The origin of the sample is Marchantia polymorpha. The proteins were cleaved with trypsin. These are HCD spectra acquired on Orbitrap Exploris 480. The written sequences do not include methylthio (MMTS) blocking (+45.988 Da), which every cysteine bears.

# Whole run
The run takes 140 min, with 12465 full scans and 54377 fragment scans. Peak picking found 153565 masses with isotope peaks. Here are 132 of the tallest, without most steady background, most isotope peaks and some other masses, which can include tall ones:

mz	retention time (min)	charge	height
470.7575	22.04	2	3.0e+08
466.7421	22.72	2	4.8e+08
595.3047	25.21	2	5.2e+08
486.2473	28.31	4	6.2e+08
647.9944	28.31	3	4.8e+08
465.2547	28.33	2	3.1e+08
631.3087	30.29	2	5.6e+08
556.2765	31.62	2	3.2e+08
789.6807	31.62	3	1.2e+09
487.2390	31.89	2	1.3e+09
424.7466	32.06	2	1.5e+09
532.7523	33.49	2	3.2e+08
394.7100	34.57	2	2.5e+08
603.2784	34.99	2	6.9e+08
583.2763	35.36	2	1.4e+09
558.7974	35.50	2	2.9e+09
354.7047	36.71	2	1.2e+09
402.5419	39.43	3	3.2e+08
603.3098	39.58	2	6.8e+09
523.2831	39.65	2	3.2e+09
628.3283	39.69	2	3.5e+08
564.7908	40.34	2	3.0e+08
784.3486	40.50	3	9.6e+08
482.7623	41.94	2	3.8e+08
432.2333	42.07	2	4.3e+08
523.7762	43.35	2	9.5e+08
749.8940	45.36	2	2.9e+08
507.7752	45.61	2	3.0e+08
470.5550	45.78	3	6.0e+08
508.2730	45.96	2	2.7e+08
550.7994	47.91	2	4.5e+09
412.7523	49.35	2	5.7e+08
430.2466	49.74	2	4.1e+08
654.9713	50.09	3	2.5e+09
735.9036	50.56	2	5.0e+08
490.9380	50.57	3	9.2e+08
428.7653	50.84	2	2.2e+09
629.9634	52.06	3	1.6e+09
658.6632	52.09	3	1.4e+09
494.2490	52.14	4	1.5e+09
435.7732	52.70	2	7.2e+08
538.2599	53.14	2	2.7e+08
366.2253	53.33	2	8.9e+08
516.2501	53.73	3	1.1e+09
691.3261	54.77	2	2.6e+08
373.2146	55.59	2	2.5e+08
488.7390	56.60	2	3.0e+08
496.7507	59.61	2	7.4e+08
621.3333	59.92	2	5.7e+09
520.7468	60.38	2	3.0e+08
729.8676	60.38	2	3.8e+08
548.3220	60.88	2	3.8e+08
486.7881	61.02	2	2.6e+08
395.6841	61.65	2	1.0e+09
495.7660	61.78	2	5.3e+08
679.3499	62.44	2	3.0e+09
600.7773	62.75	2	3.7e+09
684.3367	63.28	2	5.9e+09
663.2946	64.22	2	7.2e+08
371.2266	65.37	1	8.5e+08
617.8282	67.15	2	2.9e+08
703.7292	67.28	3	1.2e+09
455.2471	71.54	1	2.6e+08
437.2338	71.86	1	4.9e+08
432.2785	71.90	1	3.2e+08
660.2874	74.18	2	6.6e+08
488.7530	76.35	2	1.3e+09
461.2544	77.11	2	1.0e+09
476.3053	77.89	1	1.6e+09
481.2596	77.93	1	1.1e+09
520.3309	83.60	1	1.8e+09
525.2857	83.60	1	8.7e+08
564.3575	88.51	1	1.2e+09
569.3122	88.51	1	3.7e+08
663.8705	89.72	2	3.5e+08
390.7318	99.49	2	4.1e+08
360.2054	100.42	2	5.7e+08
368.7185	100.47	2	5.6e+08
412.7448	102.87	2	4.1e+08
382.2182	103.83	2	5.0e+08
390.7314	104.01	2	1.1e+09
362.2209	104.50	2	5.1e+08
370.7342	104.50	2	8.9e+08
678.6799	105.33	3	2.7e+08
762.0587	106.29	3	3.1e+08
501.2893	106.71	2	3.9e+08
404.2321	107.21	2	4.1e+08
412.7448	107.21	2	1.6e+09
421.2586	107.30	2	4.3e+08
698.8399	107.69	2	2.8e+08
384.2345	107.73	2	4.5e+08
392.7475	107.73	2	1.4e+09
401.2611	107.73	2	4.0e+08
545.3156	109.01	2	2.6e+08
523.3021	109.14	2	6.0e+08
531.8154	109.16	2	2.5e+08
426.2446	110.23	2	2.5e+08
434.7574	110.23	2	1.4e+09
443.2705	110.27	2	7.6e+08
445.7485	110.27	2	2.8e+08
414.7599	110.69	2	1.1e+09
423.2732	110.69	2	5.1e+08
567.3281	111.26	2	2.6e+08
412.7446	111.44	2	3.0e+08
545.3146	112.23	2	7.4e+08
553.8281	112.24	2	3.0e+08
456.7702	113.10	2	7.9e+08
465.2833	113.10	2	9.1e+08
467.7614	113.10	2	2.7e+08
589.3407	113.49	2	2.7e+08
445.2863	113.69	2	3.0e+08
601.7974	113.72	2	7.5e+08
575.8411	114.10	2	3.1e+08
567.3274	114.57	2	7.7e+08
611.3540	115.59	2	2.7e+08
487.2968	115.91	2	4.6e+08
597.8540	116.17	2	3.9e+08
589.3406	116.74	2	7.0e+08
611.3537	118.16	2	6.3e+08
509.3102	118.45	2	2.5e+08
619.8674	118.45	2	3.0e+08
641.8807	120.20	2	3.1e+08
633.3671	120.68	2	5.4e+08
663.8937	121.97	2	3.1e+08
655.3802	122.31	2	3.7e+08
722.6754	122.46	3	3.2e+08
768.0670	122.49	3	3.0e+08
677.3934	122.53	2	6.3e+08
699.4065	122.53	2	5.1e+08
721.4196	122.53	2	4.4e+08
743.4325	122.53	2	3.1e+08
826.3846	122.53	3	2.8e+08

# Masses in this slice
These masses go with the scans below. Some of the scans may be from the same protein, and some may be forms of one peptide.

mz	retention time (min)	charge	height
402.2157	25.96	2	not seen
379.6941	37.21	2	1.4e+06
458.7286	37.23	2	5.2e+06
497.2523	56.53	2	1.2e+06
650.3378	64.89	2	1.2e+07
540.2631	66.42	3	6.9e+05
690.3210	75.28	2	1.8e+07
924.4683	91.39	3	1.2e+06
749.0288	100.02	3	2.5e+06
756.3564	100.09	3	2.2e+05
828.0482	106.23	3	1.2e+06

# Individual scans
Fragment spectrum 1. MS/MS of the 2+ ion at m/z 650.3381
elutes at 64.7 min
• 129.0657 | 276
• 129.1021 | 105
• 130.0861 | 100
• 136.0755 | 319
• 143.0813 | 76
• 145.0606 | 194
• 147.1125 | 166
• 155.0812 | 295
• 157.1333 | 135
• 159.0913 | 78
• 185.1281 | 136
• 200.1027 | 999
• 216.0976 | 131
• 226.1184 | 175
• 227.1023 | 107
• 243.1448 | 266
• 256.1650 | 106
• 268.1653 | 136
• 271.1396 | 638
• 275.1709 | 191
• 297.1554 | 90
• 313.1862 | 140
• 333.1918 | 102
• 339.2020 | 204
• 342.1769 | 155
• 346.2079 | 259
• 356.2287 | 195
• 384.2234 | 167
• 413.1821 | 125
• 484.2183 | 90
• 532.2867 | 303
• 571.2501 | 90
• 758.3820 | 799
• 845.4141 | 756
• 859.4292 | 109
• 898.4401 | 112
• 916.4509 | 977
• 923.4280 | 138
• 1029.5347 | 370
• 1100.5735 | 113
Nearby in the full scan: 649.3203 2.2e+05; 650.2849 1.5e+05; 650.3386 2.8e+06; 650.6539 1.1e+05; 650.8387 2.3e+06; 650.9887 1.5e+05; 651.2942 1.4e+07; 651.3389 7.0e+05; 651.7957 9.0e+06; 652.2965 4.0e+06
Match: GAAALASPEWAGAK (confident)
From: non-specific serine/threonine protein kinase (AXG93_2587s1380, A0A176WSA1)
Matched peaks: b2 (129.0657), y1-H2O (129.1021), y1-NH3 (130.0861), internal AA (143.0813), y1 (147.1125), internal AL-CO (157.1333), imm W (159.0913), internal AL (185.1281), b3 (200.1027), internal PE (227.1023), a4 (243.1448), internal AAL (256.1650), b4 (271.1396), y3 (275.1709), y4 (346.2079), a5 (356.2287), b5 (384.2234), internal PEW (413.1821), internal PEWA (484.2183), y5 (532.2867), y7 (758.3820), y8 (845.4141), y9-H2O (898.4401), y9 (916.4509), y10 (1029.5347), y11 (1100.5735)

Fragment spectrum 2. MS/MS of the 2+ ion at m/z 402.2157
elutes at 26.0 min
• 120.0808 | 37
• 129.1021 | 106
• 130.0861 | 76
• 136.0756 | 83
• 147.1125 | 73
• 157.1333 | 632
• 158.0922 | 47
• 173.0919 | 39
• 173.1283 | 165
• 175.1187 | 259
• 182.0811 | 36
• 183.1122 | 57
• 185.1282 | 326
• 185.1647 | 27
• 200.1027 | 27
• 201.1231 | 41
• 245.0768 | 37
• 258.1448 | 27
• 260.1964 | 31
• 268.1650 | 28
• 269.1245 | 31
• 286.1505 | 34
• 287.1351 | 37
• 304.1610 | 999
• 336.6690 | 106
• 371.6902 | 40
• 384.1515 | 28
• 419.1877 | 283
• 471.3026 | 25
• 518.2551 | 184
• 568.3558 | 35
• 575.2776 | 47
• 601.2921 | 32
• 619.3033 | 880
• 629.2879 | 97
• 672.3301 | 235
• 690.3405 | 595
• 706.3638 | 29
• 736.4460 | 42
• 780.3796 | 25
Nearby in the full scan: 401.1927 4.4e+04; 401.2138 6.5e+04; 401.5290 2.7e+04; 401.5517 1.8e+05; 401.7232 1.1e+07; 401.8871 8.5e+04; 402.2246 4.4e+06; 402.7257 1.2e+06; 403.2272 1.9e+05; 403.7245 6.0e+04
Match: LATVDER (confident)
From: non-specific serine/threonine protein kinase (AXG93_2587s1380, A0A176WSA1)
Matched peaks: a2 (157.1333), y1-NH3 (158.0922), internal AT (173.0919), internal TV-CO (173.1283), y1 (175.1187), internal TV-H2O (183.1122), b2 (185.1282), internal TV (201.1231), internal DE (245.0768), b3-H2O (268.1650), y2-H2O (286.1505), y2-NH3 (287.1351), y2 (304.1610), y6-H2O++ (336.6690), y3 (419.1877), y4 (518.2551), y5-H2O (601.2921), y5 (619.3033), y6-H2O (672.3301), y6 (690.3405)

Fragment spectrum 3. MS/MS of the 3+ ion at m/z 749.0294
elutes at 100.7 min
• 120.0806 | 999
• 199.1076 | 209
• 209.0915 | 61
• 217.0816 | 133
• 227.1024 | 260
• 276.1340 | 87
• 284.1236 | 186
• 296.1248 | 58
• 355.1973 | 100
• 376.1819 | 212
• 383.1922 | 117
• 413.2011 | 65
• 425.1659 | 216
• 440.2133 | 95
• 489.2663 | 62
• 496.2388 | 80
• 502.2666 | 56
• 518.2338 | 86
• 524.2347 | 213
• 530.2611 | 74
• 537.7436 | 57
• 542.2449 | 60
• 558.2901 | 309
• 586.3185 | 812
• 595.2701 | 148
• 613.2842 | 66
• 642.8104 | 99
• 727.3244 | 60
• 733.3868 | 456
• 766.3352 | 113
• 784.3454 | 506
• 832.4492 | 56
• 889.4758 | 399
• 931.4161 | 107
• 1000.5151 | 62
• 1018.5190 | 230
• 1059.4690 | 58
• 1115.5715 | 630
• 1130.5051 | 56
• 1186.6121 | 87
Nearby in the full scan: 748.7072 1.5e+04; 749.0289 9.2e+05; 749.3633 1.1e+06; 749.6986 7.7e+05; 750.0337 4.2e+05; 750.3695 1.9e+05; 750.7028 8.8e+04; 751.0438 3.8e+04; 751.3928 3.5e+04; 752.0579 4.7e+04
Match: EPSEVAGGGFQAPEGVFPLGGDK (confident)
From: non-specific serine/threonine protein kinase (AXG93_2587s1380, A0A176WSA1)
Matched peaks: imm F (120.0806), a2 (199.1076), b2-H2O (209.0915), internal SE (217.0816), b2 (227.1024), internal FQ (276.1340), internal PEG (284.1236), b3-H2O (296.1248), y4 (376.1819), internal PEGV (383.1922), internal PSEV (413.2011), b4-H2O (425.1659), internal PLGGD (440.2133), y5 (489.2663), b5-H2O (524.2347), internal PEGVF (530.2611), b5 (542.2449), y11++ (558.2901), y6 (586.3185), b6-H2O (595.2701), b6 (613.2842), b8 (727.3244), y7 (733.3868), b9-H2O (766.3352), b9 (784.3454), y8 (832.4492), y9 (889.4758), b10 (931.4161), y10-H2O (1000.5151), y10 (1018.5190), b11 (1059.4690), y11 (1115.5715), b12 (1130.5051), y12 (1186.6121)

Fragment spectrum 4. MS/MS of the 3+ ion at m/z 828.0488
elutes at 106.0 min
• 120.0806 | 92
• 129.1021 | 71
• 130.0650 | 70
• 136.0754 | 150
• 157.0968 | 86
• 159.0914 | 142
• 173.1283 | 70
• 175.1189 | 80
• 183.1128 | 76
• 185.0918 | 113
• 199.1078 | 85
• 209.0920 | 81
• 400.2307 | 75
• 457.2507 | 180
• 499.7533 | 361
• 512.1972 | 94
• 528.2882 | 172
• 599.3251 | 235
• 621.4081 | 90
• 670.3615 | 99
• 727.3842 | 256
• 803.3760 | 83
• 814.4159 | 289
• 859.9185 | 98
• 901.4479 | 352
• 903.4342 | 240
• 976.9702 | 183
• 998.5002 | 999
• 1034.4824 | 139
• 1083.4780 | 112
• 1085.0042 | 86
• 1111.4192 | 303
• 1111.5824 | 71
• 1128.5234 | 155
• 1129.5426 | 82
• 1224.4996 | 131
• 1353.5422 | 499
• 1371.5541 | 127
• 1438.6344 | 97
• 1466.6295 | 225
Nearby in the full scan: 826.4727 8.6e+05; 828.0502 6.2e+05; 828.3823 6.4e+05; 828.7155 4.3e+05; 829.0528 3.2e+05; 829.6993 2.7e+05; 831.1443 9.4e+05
Match: EPSTDFSLDDLELPSSGAAAGPGAR and a sodium ion in place of a proton (+21.982 Da), position not fixed by the fragments (fairly confident)
From: non-specific serine/threonine protein kinase (AXG93_2587s1380, A0A176WSA1)
Matched peaks: imm F (120.0806), internal PS-CO (157.0968), y1 (175.1189), internal PS (185.0918), a2 (199.1078), b2-H2O (209.0920), y4 (400.2307), y5 (457.2507), y12++ (499.7533), b5-H2O (512.1972), y6 (528.2882), y7 (599.3251), y8 (670.3615), y9 (727.3842), y17++ (803.3760), y10 (814.4159), y18++ (859.9185), y11 (901.4479), y19++ (903.4342), y20++ (976.9702), y12 (998.5002), y21++ (1034.4824), y22++ (1085.0042), b10-H2O (1111.4192), y13 (1111.5824), y23++ (1128.5234), b11-H2O (1224.4996), b12-H2O (1353.5422), b12 (1371.5541), b13-H2O (1466.6295)

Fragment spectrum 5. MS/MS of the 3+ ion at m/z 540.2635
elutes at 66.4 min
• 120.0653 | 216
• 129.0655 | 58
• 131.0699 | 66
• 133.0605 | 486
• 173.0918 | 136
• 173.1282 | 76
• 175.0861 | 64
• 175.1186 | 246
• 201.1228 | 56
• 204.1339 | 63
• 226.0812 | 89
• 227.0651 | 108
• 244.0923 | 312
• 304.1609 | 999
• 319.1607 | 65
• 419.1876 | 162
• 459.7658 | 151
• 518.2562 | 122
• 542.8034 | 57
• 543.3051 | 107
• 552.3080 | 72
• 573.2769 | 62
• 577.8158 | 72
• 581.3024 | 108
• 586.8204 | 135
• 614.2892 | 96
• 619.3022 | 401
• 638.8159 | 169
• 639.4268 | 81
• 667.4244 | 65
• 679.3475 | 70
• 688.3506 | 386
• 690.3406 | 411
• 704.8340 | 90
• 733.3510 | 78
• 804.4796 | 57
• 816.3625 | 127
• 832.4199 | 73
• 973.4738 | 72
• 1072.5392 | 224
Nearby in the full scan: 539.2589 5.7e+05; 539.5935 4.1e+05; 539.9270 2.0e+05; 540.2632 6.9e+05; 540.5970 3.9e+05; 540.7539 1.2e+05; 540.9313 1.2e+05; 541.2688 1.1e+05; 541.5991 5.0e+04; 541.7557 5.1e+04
Against scan 2, the neutral mass is about 815.35 Da heavier. The peaks in common include scan 2's y1, y2, y3, y4, y5 and y6.
Match: DQVDRW(+15.99)LATVDER (fairly confident)
From: non-specific serine/threonine protein kinase (AXG93_2587s1380, A0A176WSA1)
Matched peaks: internal AT (173.0918), internal TV-CO (173.1282), y1 (175.1186), internal TV (201.1228), b2-H2O (226.0812), b2-NH3 (227.0651), b2 (244.0923), y2 (304.1609), y3 (419.1876), y4 (518.2562), internal RW(+15.99)LA (543.3051), internal VDRW(+15.99) (573.2769), y9++ (581.3024), b5 (614.2892), y5 (619.3022), y10++ (638.8159), y11-H2O++ (679.3475), y11++ (688.3506), y6 (690.3406), b6 (816.3625)

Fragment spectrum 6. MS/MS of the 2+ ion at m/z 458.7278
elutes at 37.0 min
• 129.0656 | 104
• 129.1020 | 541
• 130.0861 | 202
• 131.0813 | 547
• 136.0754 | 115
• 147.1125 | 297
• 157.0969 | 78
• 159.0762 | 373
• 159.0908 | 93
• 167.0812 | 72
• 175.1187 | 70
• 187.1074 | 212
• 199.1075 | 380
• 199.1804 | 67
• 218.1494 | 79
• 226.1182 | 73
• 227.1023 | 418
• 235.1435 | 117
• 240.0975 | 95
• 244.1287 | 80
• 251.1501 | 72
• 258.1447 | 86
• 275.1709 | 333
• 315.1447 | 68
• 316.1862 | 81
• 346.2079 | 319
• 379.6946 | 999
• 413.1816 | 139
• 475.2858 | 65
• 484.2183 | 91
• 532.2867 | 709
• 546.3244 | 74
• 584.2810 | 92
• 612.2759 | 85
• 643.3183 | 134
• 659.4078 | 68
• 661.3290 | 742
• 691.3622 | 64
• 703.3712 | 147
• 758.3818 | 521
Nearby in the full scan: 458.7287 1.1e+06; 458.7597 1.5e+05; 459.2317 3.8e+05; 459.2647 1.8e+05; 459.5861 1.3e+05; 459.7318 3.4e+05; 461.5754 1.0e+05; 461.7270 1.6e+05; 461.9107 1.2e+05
Compared with scan 1, this peptide measures about 383.22 Da lighter. The peaks in common include that scan's y1, y3, y4, y5 and y7.
Match: ASPEWAGAK (confident)
From: non-specific serine/threonine protein kinase (AXG93_2587s1380, A0A176WSA1)
Matched peaks: internal AG (129.0656), y1-H2O (129.1020), y1-NH3 (130.0861), a2 (131.0813), y1 (147.1125), b2 (159.0762), imm W (159.0908), internal PE-CO (199.1075), y2 (218.1494), internal PE (227.1023), y3-NH3 (258.1447), y3 (275.1709), internal WAG (315.1447), y4 (346.2079), y7++ (379.6946), internal PEW (413.1816), internal PEWA (484.2183), y5 (532.2867), internal PEWAGA (612.2759), y6-H2O (643.3183), y6 (661.3290), y7 (758.3818)

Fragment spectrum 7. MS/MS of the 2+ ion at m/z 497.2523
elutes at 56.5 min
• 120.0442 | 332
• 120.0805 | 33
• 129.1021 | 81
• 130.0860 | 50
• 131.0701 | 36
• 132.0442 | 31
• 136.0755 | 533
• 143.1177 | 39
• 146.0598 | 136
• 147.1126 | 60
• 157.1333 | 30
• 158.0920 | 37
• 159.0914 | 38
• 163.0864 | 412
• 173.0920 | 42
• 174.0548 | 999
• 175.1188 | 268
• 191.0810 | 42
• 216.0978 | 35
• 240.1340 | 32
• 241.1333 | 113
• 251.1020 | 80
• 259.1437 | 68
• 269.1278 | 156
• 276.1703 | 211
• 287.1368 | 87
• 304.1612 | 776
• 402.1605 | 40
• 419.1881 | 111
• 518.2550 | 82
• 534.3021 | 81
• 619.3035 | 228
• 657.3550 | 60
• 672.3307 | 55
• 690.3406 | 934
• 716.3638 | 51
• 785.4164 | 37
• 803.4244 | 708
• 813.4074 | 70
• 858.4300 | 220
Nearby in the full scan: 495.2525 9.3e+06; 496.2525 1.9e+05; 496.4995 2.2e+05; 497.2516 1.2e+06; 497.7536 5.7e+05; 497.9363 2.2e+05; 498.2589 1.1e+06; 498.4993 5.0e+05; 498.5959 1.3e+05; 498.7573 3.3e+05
Compared with scan 2, the neutral mass is about 190.07 Da heavier. Shared peaks include scan 2's y1, y3, y4 and y5.
Match: W(+3.99)LATVDER (fairly confident)
From: non-specific serine/threonine protein kinase (AXG93_2587s1380, A0A176WSA1)
Matched peaks: y1-NH3 (158.0920), imm W (159.0914), a1 (163.0864), internal AT (173.0920), y1 (175.1188), a2 (276.1703), y2-NH3 (287.1368), b2 (304.1612), y3-NH3 (402.1605), y3 (419.1881), y4 (518.2550), y5 (619.3035), b6-H2O (672.3307), b6 (690.3406), y7-H2O (785.4164), y7 (803.4244)

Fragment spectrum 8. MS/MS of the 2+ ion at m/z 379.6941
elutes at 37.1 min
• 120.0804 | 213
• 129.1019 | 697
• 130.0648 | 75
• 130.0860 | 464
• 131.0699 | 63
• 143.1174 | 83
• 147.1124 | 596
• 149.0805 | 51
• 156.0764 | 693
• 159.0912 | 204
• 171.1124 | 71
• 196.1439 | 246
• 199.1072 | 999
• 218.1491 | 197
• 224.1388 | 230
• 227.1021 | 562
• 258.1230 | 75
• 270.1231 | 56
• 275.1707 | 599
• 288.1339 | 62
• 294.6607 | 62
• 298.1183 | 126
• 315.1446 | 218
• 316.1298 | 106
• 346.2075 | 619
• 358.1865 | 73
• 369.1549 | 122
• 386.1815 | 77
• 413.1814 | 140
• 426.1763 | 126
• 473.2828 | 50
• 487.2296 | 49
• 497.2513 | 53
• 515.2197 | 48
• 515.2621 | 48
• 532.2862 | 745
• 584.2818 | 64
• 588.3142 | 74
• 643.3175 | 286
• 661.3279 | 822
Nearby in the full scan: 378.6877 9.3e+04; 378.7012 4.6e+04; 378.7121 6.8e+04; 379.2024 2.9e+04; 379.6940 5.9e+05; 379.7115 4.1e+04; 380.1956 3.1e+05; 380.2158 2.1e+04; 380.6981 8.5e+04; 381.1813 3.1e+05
Compared with scan 6, the neutral mass is about 158.07 Da lighter. The two peak together, so the shorter may have broken off the longer in the ion source. The peaks in common include scan 6's y1, y2, y3, y4, y5 and y6.
Match: PEWAGAK (confident)
From: non-specific serine/threonine protein kinase (AXG93_2587s1380, A0A176WSA1)
Matched peaks: y1-H2O (129.1019), y1-NH3 (130.0860), y1 (147.1124), imm W (159.0912), a2 (199.1072), y2 (218.1491), b2 (227.1021), internal WA (258.1230), y3 (275.1707), internal EW-CO (288.1339), internal EW-H2O (298.1183), internal WAG (315.1446), internal EW (316.1298), y4 (346.2075), internal WAGA (386.1815), b3 (413.1814), y5-NH3 (515.2621), y5 (532.2862), y6-H2O (643.3175), y6 (661.3279)

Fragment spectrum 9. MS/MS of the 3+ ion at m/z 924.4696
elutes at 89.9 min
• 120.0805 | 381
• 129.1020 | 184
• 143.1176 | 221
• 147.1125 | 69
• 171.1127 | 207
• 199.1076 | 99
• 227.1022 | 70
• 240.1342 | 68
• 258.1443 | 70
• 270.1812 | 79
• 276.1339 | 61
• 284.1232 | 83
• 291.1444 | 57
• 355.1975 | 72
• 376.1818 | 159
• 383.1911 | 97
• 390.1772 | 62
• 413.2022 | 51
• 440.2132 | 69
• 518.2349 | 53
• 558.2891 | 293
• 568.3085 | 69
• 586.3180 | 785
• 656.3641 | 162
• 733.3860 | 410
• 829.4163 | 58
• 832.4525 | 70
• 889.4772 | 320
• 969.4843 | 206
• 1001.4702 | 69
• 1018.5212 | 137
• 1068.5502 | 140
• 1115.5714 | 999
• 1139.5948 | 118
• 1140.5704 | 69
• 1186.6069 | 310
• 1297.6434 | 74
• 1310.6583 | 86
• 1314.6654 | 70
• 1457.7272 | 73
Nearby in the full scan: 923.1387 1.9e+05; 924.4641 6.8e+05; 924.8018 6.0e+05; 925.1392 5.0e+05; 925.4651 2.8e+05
Compared with scan 3, the neutral mass is about 526.32 Da heavier. Shared peaks include that scan's y6, y7, y8, y9, y10, y11, y11++ and y12. Shifted by that mass: scan 3's b5 to 1068.5502 (b10 here), b6 to 1139.5948 (b11 here), b9 to 1310.6583 (b14 here), b10 to 1457.7272 (b15 here).
Match: AVVEKEPSEVAGGGFQAPEGVFPLGGDK (confident)
From: non-specific serine/threonine protein kinase (AXG93_2587s1380, A0A176WSA1)
Matched peaks: imm F (120.0805), y1-H2O (129.1020), a2 (143.1176), y1 (147.1125), b2 (171.1127), internal EP-CO (199.1076), internal EP (227.1022), internal EK-H2O (240.1342), internal EK (258.1443), b3 (270.1812), internal FQ (276.1339), internal PEG (284.1232), internal KEP (355.1975), y4 (376.1818), internal PEGV (383.1911), internal GGFQ (390.1772), internal PSEV (413.2022), internal PLGGD (440.2132), y11++ (558.2891), y6-H2O (568.3085), y6 (586.3180), b6 (656.3641), y7 (733.3860), y8 (832.4525), y9 (889.4772), b9 (969.4843), y21-NH3++ (1001.4702), y10 (1018.5212), b10 (1068.5502), y11 (1115.5714), b11 (1139.5948), y12 (1186.6069), y13-NH3 (1297.6434), b14 (1310.6583), y13 (1314.6654), b15 (1457.7272)

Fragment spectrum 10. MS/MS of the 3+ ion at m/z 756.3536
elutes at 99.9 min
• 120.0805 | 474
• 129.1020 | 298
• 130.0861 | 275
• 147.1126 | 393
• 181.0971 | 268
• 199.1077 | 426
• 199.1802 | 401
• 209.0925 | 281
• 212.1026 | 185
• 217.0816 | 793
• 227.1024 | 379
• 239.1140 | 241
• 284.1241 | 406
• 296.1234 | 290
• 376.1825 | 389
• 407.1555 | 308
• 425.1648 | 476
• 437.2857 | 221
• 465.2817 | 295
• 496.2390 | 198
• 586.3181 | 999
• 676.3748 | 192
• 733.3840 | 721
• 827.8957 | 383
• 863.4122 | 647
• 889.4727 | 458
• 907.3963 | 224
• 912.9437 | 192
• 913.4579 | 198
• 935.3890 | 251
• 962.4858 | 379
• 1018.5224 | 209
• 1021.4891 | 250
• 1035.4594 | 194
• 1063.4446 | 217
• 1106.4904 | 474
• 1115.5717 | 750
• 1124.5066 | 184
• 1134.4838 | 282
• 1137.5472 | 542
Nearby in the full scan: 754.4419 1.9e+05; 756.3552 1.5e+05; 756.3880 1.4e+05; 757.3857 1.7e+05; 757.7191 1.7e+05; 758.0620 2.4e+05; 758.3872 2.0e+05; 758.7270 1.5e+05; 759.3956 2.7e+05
Match: EPSEVAGGGFQAPEGVFPLGGDK with a sodium ion in place of a proton (+21.982 Da); the site is not settled (tentative)
From: non-specific serine/threonine protein kinase (AXG93_2587s1380, A0A176WSA1), if the peptide is right
Matched peaks: imm F (120.0805), y1-H2O (129.1020), y1-NH3 (130.0861), y1 (147.1126), a2 (199.1077), b2-H2O (209.0925), internal SE (217.0816), b2 (227.1024), b3-H2O (296.1234), y4 (376.1825), b4-H2O (425.1648), y6 (586.3181), y7 (733.3840), y17++ (827.8957), y18++ (863.4122), y9 (889.4727), y19++ (912.9437), y11 (1137.5472)

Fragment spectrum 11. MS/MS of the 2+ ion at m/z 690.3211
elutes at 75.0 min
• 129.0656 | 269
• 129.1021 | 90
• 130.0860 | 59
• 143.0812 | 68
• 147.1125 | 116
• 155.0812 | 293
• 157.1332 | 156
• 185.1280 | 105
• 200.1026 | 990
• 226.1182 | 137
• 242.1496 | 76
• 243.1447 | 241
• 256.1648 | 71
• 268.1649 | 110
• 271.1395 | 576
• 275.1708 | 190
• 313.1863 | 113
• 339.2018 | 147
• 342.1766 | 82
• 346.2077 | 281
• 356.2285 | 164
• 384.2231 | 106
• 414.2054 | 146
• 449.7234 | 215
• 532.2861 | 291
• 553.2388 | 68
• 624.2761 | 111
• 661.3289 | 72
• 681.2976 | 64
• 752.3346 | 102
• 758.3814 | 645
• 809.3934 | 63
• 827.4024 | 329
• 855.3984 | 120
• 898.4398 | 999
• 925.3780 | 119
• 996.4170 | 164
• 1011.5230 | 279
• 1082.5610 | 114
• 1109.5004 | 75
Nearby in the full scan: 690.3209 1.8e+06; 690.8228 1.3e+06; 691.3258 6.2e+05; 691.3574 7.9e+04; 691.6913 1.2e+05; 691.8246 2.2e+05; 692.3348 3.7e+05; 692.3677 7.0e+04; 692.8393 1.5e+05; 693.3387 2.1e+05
Compared with scan 1, this peptide measures about 79.97 Da heavier. Shared peaks include that scan's b3, b4, b5, y1, y3, y4, y5 and y7. Moved by the same mass: that scan's y8 to 925.3780, y9 to 996.4170, y10 to 1109.5004.
Match: GAAALAS(+79.97)PEWAGAK (confident)
From: non-specific serine/threonine protein kinase (AXG93_2587s1380, A0A176WSA1)
Matched peaks: b2 (129.0656), y1-H2O (129.1021), y1-NH3 (130.0860), internal AA (143.0812), y1 (147.1125), internal AL-CO (157.1332), internal AL (185.1280), b3 (200.1026), a4 (243.1447), internal AAL (256.1648), b4 (271.1395), y3 (275.1708), y4 (346.2077), a5 (356.2285), b5 (384.2231), y8-H3PO4++ (414.2054), y9-H3PO4++ (449.7234), y5 (532.2861), y6 (661.3289), y7 (758.3814), y8-H3PO4 (827.4024), y9-H3PO4 (898.4398), y8 (925.3780), y9 (996.4170), y10-H3PO4 (1011.5230), y11-H3PO4 (1082.5610), y10 (1109.5004)

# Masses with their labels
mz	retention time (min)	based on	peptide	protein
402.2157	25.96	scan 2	LATVDER	non-specific serine/threonine protein kinase (A0A176WSA1)
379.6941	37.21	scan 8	PEWAGAK	non-specific serine/threonine protein kinase (A0A176WSA1)
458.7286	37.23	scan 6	ASPEWAGAK	non-specific serine/threonine protein kinase (A0A176WSA1)
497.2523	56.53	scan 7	W(+3.99)LATVDER	non-specific serine/threonine protein kinase (A0A176WSA1)
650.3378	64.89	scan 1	GAAALASPEWAGAK	non-specific serine/threonine protein kinase (A0A176WSA1)
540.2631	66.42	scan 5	DQVDRW(+15.99)LATVDER	non-specific serine/threonine protein kinase (A0A176WSA1)
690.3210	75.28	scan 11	GAAALAS(+79.97)PEWAGAK	non-specific serine/threonine protein kinase (A0A176WSA1)
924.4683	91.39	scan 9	AVVEKEPSEVAGGGFQAPEGVFPLGGDK	non-specific serine/threonine protein kinase (A0A176WSA1)
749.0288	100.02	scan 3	EPSEVAGGGFQAPEGVFPLGGDK	non-specific serine/threonine protein kinase (A0A176WSA1)
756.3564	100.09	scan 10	EPSEVAGGGFQAPEGVFPLGGDK with a sodium ion in place of a proton (+21.982 Da); the site is not settled (only a guess)	non-specific serine/threonine protein kinase (A0A176WSA1), if the peptide is right
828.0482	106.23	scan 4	EPSTDFSLDDLELPSSGAAAGPGAR with a sodium ion in place of a proton (+21.982 Da) (unlocalised)	non-specific serine/threonine protein kinase (A0A176WSA1)

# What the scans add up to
- Scans 1, 2, 3, 4, 5, 6, 7, 8, 9 and 11: 9 peptides of non-specific serine/threonine protein kinase (AXG93_2587s1380, A0A176WSA1). These scans cover residues 121-133, 143-181 and 184-211 of its 1115 residues. Scan 10 may belong here too.